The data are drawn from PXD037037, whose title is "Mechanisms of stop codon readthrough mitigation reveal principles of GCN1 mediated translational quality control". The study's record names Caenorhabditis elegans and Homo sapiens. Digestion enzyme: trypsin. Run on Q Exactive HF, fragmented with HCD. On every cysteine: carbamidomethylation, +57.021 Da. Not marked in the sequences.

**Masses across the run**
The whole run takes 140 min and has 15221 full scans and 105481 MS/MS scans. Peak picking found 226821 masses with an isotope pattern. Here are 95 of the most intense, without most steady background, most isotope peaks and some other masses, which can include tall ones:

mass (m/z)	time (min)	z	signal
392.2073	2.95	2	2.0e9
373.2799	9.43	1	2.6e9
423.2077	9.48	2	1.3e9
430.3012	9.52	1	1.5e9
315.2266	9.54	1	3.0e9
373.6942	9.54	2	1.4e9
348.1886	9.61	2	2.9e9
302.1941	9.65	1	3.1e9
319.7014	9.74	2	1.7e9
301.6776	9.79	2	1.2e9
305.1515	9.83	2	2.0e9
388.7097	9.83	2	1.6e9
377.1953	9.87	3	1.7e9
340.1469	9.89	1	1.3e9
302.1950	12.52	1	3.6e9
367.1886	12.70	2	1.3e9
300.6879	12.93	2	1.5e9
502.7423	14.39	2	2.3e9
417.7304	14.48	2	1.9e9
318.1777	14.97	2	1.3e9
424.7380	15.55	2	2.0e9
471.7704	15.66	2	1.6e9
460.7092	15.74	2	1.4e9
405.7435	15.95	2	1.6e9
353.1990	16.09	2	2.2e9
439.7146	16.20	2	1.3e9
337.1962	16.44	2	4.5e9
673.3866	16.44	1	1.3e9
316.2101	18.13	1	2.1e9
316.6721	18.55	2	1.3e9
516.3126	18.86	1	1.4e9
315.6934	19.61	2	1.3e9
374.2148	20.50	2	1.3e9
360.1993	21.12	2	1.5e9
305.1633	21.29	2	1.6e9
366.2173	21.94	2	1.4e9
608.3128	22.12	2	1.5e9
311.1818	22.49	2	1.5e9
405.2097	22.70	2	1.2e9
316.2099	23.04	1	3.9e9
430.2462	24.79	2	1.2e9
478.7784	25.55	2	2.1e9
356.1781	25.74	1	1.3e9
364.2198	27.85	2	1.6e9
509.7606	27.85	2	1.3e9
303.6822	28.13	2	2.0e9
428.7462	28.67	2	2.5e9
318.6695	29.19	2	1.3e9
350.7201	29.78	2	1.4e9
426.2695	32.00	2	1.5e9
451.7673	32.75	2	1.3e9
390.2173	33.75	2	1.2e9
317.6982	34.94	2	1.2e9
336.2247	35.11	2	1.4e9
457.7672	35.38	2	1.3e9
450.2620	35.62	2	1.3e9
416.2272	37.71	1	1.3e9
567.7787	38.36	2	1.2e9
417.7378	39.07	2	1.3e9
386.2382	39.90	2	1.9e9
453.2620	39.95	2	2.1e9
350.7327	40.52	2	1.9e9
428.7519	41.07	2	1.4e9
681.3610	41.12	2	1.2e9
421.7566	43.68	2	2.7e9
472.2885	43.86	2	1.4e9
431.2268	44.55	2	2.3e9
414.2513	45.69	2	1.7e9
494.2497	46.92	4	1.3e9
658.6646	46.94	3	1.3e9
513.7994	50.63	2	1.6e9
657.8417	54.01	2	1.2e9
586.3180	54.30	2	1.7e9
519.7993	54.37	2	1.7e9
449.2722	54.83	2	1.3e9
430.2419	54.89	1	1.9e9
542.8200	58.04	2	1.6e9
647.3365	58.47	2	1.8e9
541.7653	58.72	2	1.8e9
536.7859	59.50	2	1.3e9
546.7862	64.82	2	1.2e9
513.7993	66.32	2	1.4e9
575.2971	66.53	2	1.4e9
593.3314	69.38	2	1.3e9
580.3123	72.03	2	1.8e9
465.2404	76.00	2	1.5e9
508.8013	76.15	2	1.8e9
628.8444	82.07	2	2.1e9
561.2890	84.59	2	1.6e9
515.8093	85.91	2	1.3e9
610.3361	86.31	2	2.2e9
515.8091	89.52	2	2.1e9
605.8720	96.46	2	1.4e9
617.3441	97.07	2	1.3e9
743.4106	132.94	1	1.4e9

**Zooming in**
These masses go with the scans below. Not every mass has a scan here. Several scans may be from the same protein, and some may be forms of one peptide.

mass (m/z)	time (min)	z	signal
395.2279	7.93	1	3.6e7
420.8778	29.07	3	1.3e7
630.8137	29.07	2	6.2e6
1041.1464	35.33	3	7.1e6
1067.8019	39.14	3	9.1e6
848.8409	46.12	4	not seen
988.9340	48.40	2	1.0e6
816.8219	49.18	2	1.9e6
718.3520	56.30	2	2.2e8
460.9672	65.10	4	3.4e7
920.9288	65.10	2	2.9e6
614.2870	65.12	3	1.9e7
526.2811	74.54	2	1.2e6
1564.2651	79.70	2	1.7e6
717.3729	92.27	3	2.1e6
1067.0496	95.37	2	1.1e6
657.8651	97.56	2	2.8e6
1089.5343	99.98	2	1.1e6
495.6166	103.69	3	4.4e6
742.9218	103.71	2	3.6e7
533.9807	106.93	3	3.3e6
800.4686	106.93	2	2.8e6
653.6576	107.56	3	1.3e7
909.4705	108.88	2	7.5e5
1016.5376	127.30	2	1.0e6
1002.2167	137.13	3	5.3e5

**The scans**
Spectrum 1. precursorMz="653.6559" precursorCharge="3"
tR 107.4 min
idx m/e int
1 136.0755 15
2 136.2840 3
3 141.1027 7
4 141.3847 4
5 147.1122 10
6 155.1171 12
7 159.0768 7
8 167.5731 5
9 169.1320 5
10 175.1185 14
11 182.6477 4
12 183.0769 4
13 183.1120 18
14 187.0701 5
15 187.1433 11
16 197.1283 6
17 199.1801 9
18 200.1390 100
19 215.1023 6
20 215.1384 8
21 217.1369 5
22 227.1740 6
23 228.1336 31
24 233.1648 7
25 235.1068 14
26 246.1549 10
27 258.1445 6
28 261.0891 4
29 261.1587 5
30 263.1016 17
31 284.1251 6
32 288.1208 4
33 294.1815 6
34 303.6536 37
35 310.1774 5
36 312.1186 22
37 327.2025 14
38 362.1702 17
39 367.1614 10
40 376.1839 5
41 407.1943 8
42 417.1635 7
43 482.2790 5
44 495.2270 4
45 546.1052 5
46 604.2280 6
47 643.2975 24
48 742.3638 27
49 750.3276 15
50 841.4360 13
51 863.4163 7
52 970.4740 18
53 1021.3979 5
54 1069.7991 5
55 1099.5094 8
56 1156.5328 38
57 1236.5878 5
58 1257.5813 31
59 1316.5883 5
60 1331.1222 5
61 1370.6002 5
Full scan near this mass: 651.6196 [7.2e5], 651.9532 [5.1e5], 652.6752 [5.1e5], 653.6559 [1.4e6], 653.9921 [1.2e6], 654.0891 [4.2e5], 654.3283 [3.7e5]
Peptide candidates: none found

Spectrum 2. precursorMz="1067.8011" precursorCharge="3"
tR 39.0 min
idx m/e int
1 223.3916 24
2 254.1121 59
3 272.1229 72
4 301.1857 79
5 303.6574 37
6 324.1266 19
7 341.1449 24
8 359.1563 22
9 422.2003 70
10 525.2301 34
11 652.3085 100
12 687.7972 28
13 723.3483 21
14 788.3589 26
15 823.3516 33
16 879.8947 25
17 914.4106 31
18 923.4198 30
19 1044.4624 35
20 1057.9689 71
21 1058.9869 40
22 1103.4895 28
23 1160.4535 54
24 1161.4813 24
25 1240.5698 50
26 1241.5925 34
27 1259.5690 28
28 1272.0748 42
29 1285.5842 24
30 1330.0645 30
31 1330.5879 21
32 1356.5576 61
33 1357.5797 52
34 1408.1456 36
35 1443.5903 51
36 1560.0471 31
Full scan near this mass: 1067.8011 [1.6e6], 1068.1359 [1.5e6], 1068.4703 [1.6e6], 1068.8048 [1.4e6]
Peptide candidates:
  SPSPSSPAAVNHHSSSDISPVSNESTSSS[+79.9663]PGK - doubtful, 25%
  SPSPSSPAAVNHHSSSDISPVSNES[+79.9663]TSSSPGK - doubtful, 15%
  SPSPSSPAAVNHHSSSDISPVSNESTS[+79.9663]SSPGK - doubtful, 5%
  SPSPSSPAAVNHHSSSDISPVSNESTSS[+79.9663]SPGK - doubtful, 5%
Positional isomers that this scan does not fully resolve.
From: Peroxisomal membrane protein PEX14 (PEX14, O75381, Homo sapiens), if the peptide is right
Peak annotations (best match):
- 301.1857: y3 +PGK
- 1160.4535: y11
- 1356.5576: y13 +PV
- 1443.5903: y14 +S
- 1330.0645: y26(2+)
- 272.1229: b3 +SPS
- 823.3516: b17(2+)
- 879.8947: b18(2+) +I
- 923.4198: b19(2+) +S
- 254.1121: b3-H2O
- 525.2301: b6-H2O
- 914.4106: b19-H2O(2+)
- 1272.0748: b26-NH3(2+)
- 359.1563: int(SPSS)

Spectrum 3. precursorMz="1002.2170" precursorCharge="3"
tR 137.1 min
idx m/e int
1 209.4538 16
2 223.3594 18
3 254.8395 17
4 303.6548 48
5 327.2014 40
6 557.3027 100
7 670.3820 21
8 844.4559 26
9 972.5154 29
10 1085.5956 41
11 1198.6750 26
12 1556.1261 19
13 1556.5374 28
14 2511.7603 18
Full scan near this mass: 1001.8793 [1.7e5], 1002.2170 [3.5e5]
Peptide candidates:
  VVQISGLSATFAEIFLEIIQSSLPEGVR as its M+1 isotope - fairly confident, 90%
From: Large ribosomal subunit protein mL48 (MRPL48, Q96GC5, Homo sapiens)
Peak annotations:
- 557.3027: y5
- 670.3820: y6 +L
- 844.4559: y8 +SS
- 972.5154: y9 +Q
- 1085.5956: y10 +I
- 1198.6750: y11 +I
- 327.2014: b3 +VVQ

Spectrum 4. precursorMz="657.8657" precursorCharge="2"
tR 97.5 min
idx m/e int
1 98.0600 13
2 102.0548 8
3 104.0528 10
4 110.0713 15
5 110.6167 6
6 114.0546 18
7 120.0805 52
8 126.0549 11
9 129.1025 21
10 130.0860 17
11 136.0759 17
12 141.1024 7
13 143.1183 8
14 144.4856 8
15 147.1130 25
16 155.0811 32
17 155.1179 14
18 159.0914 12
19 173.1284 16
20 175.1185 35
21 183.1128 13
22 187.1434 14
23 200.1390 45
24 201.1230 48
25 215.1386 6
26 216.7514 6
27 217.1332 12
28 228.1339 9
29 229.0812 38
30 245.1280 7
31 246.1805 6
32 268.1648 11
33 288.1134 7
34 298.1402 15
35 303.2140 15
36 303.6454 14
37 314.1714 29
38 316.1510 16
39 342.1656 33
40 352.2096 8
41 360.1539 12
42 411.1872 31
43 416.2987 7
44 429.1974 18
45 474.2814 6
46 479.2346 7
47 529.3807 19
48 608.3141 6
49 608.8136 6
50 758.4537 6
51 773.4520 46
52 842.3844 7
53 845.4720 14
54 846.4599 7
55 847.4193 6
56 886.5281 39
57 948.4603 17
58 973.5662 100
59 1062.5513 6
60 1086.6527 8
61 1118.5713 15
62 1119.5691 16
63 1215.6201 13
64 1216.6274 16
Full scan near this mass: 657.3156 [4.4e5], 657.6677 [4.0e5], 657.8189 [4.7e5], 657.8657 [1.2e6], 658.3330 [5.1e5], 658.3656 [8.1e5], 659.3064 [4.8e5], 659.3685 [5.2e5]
Peptide candidates:
  [+42.0106]-ADISLDELIRK - confident, 99%
From: Polymerase delta-interacting protein 3 (POLDIP3, Q9BY77, Homo sapiens)
Peak annotations:
- 147.1130: y1 +K
- 303.2140: y2 +R
- 416.2987: y3 +I
- 529.3807: y4 +L
- 773.4520: y6 +DE
- 886.5281: y7 +L
- 973.5662: y8 +S
- 1086.6527: y9 +I
- 114.0546: b1 +[+42.0106]-A
- 229.0812: b2 +D
- 342.1656: b3 +I
- 429.1974: b4 +S
- 129.1025: y1-H2O
- 130.0860: y1-NH3
- 411.1872: b4-H2O
- 314.1714: a3
- 298.1402: int(DIS-H2O)
- 316.1510: int(DIS)
- 102.0548: imm. E

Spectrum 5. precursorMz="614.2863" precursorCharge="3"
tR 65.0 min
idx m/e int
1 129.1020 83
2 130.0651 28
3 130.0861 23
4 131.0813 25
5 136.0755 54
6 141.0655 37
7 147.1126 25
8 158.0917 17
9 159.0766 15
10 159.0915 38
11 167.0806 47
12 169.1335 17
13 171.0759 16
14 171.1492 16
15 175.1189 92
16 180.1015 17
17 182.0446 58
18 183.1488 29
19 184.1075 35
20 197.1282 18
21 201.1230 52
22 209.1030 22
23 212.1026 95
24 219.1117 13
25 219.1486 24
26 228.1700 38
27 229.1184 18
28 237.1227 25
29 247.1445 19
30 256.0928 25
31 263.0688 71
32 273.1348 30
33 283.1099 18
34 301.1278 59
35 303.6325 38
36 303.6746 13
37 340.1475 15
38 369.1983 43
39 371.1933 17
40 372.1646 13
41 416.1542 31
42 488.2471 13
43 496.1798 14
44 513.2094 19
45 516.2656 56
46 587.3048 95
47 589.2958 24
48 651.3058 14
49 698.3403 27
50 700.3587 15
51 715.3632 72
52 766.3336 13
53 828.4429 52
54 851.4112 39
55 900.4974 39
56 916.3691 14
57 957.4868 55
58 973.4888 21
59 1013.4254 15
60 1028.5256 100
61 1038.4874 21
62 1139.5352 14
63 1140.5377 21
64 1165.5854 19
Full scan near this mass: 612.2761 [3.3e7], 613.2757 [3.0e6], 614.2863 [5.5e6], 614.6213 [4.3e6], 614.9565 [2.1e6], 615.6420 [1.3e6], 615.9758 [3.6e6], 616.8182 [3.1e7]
Peptide candidates:
  PNWDYHAEIQAFGHR - confident, 99%
From: Large ribosomal subunit protein mL44 (MRPL44, Q9H9J2, Homo sapiens)
Peak annotations:
- 175.1189: y1 +R
- 369.1983: y3 +GH
- 516.2656: y4 +F
- 587.3048: y5 +A
- 715.3632: y6 +Q
- 828.4429: y7 +I
- 957.4868: y8 +E
- 1028.5256: y9 +A
- 1165.5854: y10 +H
- 212.1026: b2 +PN
- 513.2094: b4 +WD
- 158.0917: y1-NH3
- 698.3403: y6-NH3
- 496.1798: b4-NH3
- 184.1075: a2
- 209.1030: int(HA)
- 219.1117: int(AF)
- 273.1348: int(NW-CO)
- 301.1278: int(NW)
- 371.1933: int(EIQ)
- 372.1646: int(YHA)
- 416.1542: int(NWD)
- 136.0755: imm. Y
- 159.0915: imm. W

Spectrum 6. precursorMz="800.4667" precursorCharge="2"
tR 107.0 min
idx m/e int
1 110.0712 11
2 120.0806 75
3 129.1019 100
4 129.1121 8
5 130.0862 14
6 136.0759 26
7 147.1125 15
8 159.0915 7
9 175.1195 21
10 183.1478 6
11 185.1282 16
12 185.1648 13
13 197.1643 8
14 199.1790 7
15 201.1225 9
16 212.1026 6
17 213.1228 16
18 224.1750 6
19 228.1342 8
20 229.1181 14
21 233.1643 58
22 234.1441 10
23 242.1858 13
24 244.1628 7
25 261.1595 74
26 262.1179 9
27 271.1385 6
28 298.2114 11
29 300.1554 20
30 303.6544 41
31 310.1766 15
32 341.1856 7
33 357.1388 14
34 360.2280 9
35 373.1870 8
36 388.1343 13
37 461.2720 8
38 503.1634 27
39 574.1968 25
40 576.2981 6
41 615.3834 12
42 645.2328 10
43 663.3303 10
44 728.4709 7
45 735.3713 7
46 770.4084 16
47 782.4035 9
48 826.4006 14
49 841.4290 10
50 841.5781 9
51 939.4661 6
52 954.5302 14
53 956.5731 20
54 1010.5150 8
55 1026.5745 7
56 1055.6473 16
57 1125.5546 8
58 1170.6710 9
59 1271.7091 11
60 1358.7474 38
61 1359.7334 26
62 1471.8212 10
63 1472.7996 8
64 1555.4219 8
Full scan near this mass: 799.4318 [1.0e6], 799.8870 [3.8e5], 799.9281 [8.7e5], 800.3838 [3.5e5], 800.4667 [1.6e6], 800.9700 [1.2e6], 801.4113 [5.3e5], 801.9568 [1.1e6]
Peptide candidates:
  KLSTDVDLIVEVLR - confident, 99%
From: La-related protein 4B (LARP4B, Q92615, Homo sapiens)
Peak annotations:
- 175.1195: y1 +R
- 615.3834: y5
- 728.4709: y6 +I
- 956.5731: y8 +DL
- 1055.6473: y9 +V
- 1170.6710: y10 +D
- 1271.7091: y11 +T
- 1358.7474: y12 +S
- 1471.8212: y13 +L
- 242.1858: b2 +KL
- 224.1750: b2-H2O
- 129.1121: imm. R
Probably mixed in: LFVIDALYSDNISK (2+, m/z 799.43): y1 147.1125, y2 234.1441, b2 261.1595, b3 360.2280, y4 461.2720, y5 576.2981, y6 663.3303, y9 1010.5150

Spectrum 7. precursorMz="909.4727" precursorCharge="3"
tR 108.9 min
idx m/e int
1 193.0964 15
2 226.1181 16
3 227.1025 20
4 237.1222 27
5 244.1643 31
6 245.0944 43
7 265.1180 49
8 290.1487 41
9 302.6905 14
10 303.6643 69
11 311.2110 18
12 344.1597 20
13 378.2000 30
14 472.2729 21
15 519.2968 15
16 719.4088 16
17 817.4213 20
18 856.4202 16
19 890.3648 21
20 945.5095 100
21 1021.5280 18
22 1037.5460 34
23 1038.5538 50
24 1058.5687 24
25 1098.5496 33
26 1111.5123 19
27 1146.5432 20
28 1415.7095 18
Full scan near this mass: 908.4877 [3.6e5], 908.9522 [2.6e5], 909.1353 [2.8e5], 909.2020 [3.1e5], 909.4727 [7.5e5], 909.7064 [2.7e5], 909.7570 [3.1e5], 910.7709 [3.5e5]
Peptide candidates: no peptide assigned

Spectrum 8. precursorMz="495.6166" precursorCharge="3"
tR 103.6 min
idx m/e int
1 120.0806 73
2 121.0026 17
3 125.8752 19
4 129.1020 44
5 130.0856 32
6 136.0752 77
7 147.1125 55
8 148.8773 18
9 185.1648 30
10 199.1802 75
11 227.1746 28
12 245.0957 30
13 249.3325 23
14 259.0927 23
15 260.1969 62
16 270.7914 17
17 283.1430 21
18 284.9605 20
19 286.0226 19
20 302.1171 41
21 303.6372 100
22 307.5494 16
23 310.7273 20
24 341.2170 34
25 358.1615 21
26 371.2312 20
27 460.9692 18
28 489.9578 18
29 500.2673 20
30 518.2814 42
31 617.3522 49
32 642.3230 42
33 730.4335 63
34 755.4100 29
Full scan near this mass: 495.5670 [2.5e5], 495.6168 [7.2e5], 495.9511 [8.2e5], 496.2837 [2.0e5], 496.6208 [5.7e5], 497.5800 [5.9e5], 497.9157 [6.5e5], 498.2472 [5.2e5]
Peptide candidates:
  IINPM[+15.9949]GLLVEELK - confident, 99%
From: Large ribosomal subunit protein mL44 (MRPL44, Q9H9J2, Homo sapiens)
Peak annotations:
- 147.1125: y1 +K
- 260.1969: y2 +L
- 518.2814: y4 +EE
- 617.3522: y5 +V
- 730.4335: y6 +L
- 227.1746: b2 +II
- 341.2170: b3 +N
- 642.3230: b6 +PM[+15.9949]G
- 755.4100: b7 +L
- 129.1020: y1-H2O
- 130.0856: y1-NH3
- 371.2312: y3-H2O
- 500.2673: y4-H2O
- 199.1802: a2
- 245.0957: int(PM[+15.9949])
- 259.0927: int(EE)
- 302.1171: int(PM[+15.9949]G)
- 358.1615: int(VEE)

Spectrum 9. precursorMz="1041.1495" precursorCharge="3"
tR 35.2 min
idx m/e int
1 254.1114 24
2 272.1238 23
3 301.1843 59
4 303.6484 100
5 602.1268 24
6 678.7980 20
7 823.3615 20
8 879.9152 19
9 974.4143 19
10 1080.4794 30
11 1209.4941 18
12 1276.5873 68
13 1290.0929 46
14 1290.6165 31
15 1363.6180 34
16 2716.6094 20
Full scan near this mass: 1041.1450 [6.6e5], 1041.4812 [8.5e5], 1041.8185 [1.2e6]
Peptide candidates:
  SPSPSSPAAVNHHSSSDISPVSNESTSSSPGK - tentative, 60%
From: Peroxisomal membrane protein PEX14 (PEX14, O75381, Homo sapiens), if the peptide is right
Peak annotations:
- 301.1843: y3 +PGK
- 1080.4794: y11
- 1276.5873: y13 +PV
- 1363.6180: y14 +S
- 1290.0929: y26(2+)
- 272.1238: b3 +SPS
- 823.3615: b17(2+)
- 879.9152: b18(2+) +I
- 254.1114: b3-H2O

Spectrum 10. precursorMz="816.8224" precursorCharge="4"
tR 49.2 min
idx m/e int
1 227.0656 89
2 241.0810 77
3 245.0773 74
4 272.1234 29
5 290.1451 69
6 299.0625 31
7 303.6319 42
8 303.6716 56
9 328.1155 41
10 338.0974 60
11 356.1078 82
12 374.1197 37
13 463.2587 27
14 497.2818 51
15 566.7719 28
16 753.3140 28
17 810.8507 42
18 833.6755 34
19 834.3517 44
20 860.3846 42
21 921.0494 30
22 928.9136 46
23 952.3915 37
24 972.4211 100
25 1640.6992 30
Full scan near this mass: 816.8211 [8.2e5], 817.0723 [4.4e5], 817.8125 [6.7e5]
Peptide candidates:
  EDEEDEEDDDVSHVDEEDCLGVQREDR as its M+1 isotope - fairly confident, 90%
From: Peroxisomal membrane protein PEX14 (PEX14, O75381, Homo sapiens)
Peak annotations:
- 290.1451: y2 +DR
- 810.8507: y13(2+)
- 860.3846: y14(2+) +V
- 928.9136: y15(2+) +H
- 972.4211: y16(2+) +S
- 921.0494: y23(3+)
- 245.0773: b2 +ED
- 374.1197: b3 +E
- 227.0656: b2-H2O
- 356.1078: b3-H2O

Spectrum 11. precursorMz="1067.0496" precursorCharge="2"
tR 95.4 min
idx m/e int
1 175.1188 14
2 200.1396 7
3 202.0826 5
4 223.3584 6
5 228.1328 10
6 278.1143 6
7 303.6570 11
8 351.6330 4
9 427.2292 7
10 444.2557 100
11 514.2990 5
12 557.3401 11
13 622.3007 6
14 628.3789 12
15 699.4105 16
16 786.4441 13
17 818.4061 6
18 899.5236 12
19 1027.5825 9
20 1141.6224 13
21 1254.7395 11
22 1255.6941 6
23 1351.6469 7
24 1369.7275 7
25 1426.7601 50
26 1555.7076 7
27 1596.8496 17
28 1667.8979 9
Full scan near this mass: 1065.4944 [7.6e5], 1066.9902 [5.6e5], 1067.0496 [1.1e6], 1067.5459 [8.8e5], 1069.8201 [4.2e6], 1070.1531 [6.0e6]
Peptide candidates:
  YNSTAGIGDLNQLSAAIPATR - confident, 99%
From: Copine-8 (CPNE8, Q86YQ8, Homo sapiens)
Peak annotations:
- 175.1188: y1 +R
- 444.2557: y4 +PAT
- 557.3401: y5 +I
- 628.3789: y6 +A
- 699.4105: y7 +A
- 786.4441: y8 +S
- 899.5236: y9 +L
- 1027.5825: y10 +Q
- 514.2990: y10(2+)
- 1141.6224: y11 +N
- 1254.7395: y12 +L
- 1369.7275: y13 +D
- 1426.7601: y14 +G
- 1596.8496: y16 +GI
- 1667.8979: y17 +A
- 278.1143: b2 +YN
- 427.2292: y4-NH3
- 200.1396: int(LN-CO)
- 202.0826: int(NS)
- 228.1328: int(LN)

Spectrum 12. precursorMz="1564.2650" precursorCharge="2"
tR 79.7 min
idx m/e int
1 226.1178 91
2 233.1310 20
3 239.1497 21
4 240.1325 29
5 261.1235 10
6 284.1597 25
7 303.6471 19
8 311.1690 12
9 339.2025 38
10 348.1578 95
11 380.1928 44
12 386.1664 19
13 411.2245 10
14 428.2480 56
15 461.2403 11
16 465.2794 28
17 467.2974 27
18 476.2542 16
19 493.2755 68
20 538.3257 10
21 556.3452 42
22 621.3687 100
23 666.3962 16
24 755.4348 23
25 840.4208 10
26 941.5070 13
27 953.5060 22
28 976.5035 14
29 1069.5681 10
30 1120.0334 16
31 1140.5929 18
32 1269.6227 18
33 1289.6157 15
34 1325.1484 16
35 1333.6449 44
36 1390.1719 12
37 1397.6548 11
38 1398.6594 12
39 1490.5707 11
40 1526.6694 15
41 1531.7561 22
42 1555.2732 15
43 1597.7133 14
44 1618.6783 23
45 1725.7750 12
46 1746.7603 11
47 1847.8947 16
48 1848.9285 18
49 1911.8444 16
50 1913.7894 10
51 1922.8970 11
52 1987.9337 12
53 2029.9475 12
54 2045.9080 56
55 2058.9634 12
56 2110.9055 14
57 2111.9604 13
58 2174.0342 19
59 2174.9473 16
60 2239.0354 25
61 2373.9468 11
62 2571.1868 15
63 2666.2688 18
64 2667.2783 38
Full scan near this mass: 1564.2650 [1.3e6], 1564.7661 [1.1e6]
Peptide candidates:
  TVM[+15.9949]IPGPQLKPEEEYEEAQGEAQKPQLA as its M+1 isotope - fairly confident, 90%
From: Large ribosomal subunit protein mL45 (MRPL45, Q9BRJ2, Homo sapiens)
Peak annotations:
- 428.2480: y4
- 556.3452: y5 +K
- 755.4348: y7 +AQ
- 941.5070: y9 +GE
- 1069.5681: y10 +Q
- 1140.5929: y11 +A
- 1269.6227: y12 +E
- 1398.6594: y13 +E
- 2045.9080: y18
- 2174.0342: y19 +K
- 2666.2688: y24
- 1333.6449: y24(2+)
- 1390.1719: y25(2+) +I
- 348.1578: b3 +TVM[+15.9949]
- 461.2403: b4 +I
- 840.4208: b8
- 953.5060: b9 +L
- 2571.1868: b23
- 411.2245: y4-NH3
- 1325.1484: y24-NH3(2+)
- 284.1597: b3-CH4SO
- 1531.7561: precursor-CH4SO(2+)
- 1555.2732: precursor-NH3(2+)
- 339.2025: int(PQL)
- 380.1928: int(PGPQ)
- 386.1664: int(EAQG)
- 467.2974: int(PQLK)
- 493.2755: int(PGPQL)
- 621.3687: int(PGPQLK)
- 2667.2783: y24 isotope

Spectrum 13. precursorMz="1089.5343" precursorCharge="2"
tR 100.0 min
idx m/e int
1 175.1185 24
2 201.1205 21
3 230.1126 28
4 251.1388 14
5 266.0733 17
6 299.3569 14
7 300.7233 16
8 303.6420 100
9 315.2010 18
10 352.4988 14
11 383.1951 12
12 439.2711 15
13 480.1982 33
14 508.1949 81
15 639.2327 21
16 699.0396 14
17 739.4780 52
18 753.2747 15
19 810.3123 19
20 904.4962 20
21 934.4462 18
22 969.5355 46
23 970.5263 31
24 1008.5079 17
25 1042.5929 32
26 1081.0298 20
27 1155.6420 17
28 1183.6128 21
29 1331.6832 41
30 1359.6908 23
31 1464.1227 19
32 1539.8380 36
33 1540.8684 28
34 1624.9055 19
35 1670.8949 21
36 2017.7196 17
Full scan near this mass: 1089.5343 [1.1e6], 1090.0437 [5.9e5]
Peptide candidates:
  CN[-17.0265]LHMNGNVITSDQPILLR - tentative, 40%
From: Polymerase delta-interacting protein 3 (POLDIP3, Q9BY77, Homo sapiens), if the peptide is right
Peak annotations:
- 175.1185: y1 +R
- 739.4780: y6
- 1042.5929: y9 +TSD
- 1539.8380: y14
- 1670.8949: y15 +M
- 508.1949: b4
- 639.2327: b5 +M
- 753.2747: b6 +N
- 810.3123: b7 +G
- 480.1982: a4
- 1081.0298: precursor-NH3(2+)

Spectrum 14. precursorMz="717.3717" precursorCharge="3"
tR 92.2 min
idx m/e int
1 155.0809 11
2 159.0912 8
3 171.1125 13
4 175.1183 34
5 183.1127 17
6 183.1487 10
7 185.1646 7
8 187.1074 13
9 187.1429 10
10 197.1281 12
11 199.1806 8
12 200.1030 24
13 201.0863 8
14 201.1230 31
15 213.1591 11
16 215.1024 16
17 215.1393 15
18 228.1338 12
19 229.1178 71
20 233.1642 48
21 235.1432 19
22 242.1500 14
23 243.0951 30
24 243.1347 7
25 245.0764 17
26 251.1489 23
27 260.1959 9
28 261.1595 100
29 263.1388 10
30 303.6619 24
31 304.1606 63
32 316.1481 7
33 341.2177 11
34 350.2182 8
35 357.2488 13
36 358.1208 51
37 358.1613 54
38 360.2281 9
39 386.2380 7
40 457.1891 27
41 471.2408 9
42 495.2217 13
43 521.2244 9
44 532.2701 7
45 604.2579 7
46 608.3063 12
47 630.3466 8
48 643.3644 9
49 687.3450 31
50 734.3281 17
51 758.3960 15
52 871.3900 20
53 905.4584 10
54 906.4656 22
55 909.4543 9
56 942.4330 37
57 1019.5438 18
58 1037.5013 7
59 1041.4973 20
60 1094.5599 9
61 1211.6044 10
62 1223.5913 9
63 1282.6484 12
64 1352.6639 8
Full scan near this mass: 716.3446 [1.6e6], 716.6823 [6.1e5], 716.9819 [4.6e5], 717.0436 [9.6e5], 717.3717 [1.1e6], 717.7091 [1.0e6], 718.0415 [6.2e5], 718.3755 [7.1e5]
Peptide candidates: no confident match

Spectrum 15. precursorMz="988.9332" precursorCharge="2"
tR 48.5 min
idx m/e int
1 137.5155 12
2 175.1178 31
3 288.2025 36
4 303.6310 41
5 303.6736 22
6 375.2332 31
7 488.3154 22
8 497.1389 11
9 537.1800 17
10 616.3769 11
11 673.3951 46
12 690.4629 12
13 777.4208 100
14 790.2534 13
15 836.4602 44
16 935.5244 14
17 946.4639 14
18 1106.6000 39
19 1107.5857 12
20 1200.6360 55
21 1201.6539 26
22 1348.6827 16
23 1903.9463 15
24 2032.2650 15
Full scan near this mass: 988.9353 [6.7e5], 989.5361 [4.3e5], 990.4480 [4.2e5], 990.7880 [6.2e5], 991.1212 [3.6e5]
Peptide candidates:
  CSSM[+15.9949]M[+15.9949]NQGNVYGQITVR - confident, 99%
From: Large ribosomal subunit protein mL45 (MRPL45, Q9BRJ2, Homo sapiens)
Peak annotations:
- 175.1178: y1 +R
- 375.2332: y3 +TV
- 488.3154: y4 +I
- 616.3769: y5 +Q
- 673.3951: y6 +G
- 836.4602: y7 +Y
- 935.5244: y8 +V
- 1106.6000: y10 +GN
- 1348.6827: y12 +NQ
- 537.1800: int(M[+15.9949]M[+15.9949]NQ)

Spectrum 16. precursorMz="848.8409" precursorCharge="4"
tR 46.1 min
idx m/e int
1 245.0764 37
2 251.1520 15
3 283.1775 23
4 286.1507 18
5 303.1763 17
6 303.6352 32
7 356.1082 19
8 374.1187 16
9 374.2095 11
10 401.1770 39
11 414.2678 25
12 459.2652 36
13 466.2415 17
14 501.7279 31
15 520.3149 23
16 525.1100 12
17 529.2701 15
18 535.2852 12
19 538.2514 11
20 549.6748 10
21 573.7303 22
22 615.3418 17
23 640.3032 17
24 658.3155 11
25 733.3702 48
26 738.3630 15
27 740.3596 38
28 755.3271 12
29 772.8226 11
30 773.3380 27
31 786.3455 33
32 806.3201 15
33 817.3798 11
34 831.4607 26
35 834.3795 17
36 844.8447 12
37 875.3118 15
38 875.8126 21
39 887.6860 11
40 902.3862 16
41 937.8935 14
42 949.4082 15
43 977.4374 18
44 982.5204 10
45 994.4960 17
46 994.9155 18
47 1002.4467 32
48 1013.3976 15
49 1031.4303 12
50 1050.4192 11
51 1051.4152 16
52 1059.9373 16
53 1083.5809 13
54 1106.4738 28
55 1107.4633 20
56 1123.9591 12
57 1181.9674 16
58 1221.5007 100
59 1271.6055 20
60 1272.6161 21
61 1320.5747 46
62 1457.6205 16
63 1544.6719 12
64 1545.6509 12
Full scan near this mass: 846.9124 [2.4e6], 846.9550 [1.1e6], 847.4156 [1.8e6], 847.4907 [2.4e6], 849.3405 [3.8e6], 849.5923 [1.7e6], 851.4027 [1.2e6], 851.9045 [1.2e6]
Peptide candidates:
  REDKEDEEDEEDDDVSHVDEEDCLGVQ[+0.9840]R - doubtful, 30%
From: Peroxisomal membrane protein PEX14 (PEX14, O75381, Homo sapiens), if the peptide is right
Peak annotations:
- 733.3702: y6
- 977.4374: y8 +ED
- 1106.4738: y9 +E
- 1221.5007: y10 +D
- 1320.5747: y11 +V
- 1457.6205: y12 +H
- 1544.6719: y13 +S
- 772.8226: y13(2+)
- 994.9155: y17(2+)
- 1123.9591: y19(2+) +EE
- 286.1507: b2 +RE
- 401.1770: b3 +D
- 529.2701: b4 +K
- 658.3155: b5 +E
- 773.3380: b6 +D
- 902.3862: b7 +E
- 1031.4303: b8 +E
- 573.7303: b9(2+) +D
- 875.3118: b14(2+)
- 1050.4192: y18-H2O(2+)
- 640.3032: b5-H2O
- 755.3271: b6-H2O
- 1013.3976: b8-H2O
- 245.0764: int(ED)
- 356.1082: int(EDE-H2O)
- 374.1187: int(EDE)
- 875.8126: b14(2+) isotope

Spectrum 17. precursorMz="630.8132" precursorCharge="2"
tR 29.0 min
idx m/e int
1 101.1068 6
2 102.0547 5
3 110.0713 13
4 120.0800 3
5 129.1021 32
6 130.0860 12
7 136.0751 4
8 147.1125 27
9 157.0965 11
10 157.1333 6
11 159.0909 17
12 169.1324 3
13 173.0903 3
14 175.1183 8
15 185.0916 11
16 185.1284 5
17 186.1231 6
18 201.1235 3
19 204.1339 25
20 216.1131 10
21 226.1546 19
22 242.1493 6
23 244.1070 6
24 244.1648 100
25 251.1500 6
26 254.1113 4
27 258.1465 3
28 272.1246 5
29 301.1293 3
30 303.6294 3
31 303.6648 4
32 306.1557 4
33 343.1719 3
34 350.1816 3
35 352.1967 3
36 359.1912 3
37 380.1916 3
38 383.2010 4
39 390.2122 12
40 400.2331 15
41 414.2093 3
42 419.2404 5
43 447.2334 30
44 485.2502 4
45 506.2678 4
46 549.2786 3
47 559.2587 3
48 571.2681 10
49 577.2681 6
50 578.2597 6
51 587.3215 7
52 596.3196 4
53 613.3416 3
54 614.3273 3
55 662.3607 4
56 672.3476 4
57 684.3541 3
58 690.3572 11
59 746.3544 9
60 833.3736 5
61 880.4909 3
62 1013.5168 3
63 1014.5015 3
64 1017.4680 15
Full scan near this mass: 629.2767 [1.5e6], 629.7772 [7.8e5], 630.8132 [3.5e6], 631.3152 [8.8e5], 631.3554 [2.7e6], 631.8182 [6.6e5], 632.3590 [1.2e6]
Peptide candidates:
  SPSPAHLPDDPK - confident, 99%
From: La-related protein 4B (LARP4B, Q92615, Homo sapiens)
Peak annotations:
- 147.1125: y1 +K
- 244.1648: y2 +P
- 359.1912: y3 +D
- 571.2681: y5 +PD
- 684.3541: y6 +L
- 185.0916: b2 +SP
- 272.1246: b3 +S
- 577.2681: b6 +PAH
- 690.3572: b7 +L
- 1017.4680: b10 +PDD
- 129.1021: y1-H2O
- 130.0860: y1-NH3
- 226.1546: y2-H2O
- 254.1113: b3-H2O
- 559.2587: b6-H2O
- 672.3476: b7-H2O
- 157.0965: a2
- 549.2786: a6
- 662.3607: a7
- 251.1500: int(HL)
- 306.1557: int(PAH)
- 419.2404: int(PAHL)
- 101.1068: imm. K
- 110.0713: imm. H

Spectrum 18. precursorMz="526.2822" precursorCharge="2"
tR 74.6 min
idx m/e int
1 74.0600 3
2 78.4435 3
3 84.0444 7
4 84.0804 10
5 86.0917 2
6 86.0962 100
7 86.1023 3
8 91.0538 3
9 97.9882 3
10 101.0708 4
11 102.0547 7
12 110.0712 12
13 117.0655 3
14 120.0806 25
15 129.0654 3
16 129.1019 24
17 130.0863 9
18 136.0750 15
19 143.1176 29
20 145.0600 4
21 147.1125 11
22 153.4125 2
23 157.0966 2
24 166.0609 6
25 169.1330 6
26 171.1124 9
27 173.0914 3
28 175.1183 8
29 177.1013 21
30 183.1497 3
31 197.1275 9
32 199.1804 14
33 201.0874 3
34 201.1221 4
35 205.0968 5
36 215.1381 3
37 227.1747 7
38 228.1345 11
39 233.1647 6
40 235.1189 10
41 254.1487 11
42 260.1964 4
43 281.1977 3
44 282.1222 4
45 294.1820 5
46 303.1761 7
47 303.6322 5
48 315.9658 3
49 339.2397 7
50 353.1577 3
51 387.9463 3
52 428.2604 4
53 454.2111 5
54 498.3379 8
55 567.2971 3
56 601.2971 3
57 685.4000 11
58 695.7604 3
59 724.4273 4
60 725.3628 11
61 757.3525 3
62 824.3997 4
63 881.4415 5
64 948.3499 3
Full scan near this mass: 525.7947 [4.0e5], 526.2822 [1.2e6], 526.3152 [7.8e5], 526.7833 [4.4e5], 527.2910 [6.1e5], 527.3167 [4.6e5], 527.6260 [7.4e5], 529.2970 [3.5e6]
Peptide candidates:
  GLGVSALCFK - confident, 99%
From: tRNA (34-2'-O)-methyltransferase regulator WDR6 (WDR6, Q9NNW5, Homo sapiens)
Peak annotations:
- 147.1125: y1 +K
- 294.1820: y2 +F
- 454.2111: y3 +C
- 567.2971: y4 +L
- 725.3628: y6 +SA
- 881.4415: y8 +GV
- 171.1124: b2 +GL
- 228.1345: b3 +G
- 129.1019: y1-H2O
- 130.0863: y1-NH3
- 143.1176: a2
- 157.0966: int(GV)
- 84.0804: imm. K-NH3
- 86.0962: imm. L/I
- 120.0806: imm. F

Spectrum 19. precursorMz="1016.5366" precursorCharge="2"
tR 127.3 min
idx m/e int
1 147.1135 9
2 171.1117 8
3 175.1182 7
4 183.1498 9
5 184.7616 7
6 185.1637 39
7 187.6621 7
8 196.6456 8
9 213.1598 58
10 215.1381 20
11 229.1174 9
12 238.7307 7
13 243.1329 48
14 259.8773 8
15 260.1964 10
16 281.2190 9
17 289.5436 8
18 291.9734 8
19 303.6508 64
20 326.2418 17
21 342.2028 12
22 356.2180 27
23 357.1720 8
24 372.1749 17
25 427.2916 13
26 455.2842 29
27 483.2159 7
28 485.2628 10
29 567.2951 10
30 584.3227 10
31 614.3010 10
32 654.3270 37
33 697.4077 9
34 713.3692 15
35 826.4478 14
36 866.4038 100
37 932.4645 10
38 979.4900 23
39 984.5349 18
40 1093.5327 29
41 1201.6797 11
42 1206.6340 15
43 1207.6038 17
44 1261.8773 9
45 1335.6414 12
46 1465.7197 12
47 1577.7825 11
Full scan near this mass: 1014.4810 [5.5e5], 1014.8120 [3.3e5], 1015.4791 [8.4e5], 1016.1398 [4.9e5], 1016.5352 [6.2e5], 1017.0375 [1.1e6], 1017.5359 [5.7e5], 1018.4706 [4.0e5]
Peptide candidates:
  LVIELEELNLPDSCFLK - confident, 99%
From: Protein CMSS1 (CMSS1, Q9BQ75, Homo sapiens)
Peak annotations:
- 147.1135: y1 +K
- 260.1964: y2 +L
- 567.2951: y4 +CF
- 654.3270: y5 +S
- 866.4038: y7 +PD
- 979.4900: y8 +L
- 1093.5327: y9 +N
- 1206.6340: y10 +L
- 1335.6414: y11 +E
- 1577.7825: y13 +LE
- 213.1598: b2 +LV
- 326.2418: b3 +I
- 455.2842: b4 +E
- 697.4077: b6 +LE
- 826.4478: b7 +E
- 185.1637: a2
- 427.2916: a4
- 215.1381: int(IE-CO)
- 243.1329: int(IE)
- 342.2028: int(VIE)
- 356.2180: int(IEL)
- 372.1749: int(ELE)
- 485.2628: int(IELE)

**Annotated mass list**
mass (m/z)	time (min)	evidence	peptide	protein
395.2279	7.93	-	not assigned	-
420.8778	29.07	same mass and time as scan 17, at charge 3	SPSPAHLPDDPK	LARP4B
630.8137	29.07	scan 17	SPSPAHLPDDPK	LARP4B
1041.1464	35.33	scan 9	SPSPSSPAAVNHHSSSDISPVSNESTSSSPGK (uncertain)	PEX14, if the peptide is right
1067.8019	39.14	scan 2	SPSPSSPAAVNHHSSSDISPVSNESTSSS[+79.9663]PGK (only a guess)	PEX14, if the peptide is right
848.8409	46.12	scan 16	REDKEDEEDEEDDDVSHVDEEDCLGVQ[+0.9840]R (only a guess)	PEX14, if the peptide is right
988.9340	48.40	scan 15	CSSM[+15.9949]M[+15.9949]NQGNVYGQITVR	MRPL45
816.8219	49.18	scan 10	EDEEDEEDDDVSHVDEEDCLGVQREDR as its M+1 isotope	PEX14
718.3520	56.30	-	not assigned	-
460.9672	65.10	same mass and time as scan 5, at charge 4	PNWDYHAEIQAFGHR	MRPL44
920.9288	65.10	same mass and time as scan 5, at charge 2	PNWDYHAEIQAFGHR	MRPL44
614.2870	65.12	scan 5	PNWDYHAEIQAFGHR	MRPL44
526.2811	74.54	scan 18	GLGVSALCFK	WDR6
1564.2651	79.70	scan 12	TVM[+15.9949]IPGPQLKPEEEYEEAQGEAQKPQLA as its M+1 isotope	MRPL45
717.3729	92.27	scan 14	not assigned	-
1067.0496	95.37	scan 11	YNSTAGIGDLNQLSAAIPATR	CPNE8
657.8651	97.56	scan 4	[+42.0106]-ADISLDELIRK	POLDIP3
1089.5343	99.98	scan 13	CN[-17.0265]LHMNGNVITSDQPILLR (only a guess)	POLDIP3, if the peptide is right
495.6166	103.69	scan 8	IINPM[+15.9949]GLLVEELK	MRPL44
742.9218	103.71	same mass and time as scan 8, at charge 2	IINPM[+15.9949]GLLVEELK	MRPL44
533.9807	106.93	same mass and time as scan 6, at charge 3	KLSTDVDLIVEVLR	LARP4B
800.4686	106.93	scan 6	KLSTDVDLIVEVLR	LARP4B
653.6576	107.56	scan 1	not assigned	-
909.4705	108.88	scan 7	not assigned	-
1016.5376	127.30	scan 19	LVIELEELNLPDSCFLK	CMSS1
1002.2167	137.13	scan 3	VVQISGLSATFAEIFLEIIQSSLPEGVR as its M+1 isotope	MRPL48

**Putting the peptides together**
- Scans 5 and 8: 2 peptides of Large ribosomal subunit protein mL44 (MRPL44, Q9H9J2, Homo sapiens). These scans cover residues 64-78 and 234-246 of its 332 residues.
- Scans 6 and 17: 2 peptides of La-related protein 4B (LARP4B, Q92615, Homo sapiens). These scans cover residues 202-215 and 599-610 of its 738 residues.
- Scans 12 and 15: 2 peptides of Large ribosomal subunit protein mL45 (MRPL45, Q9BRJ2, Homo sapiens). These scans cover residues 199-215 and 279-306 of its 306 residues.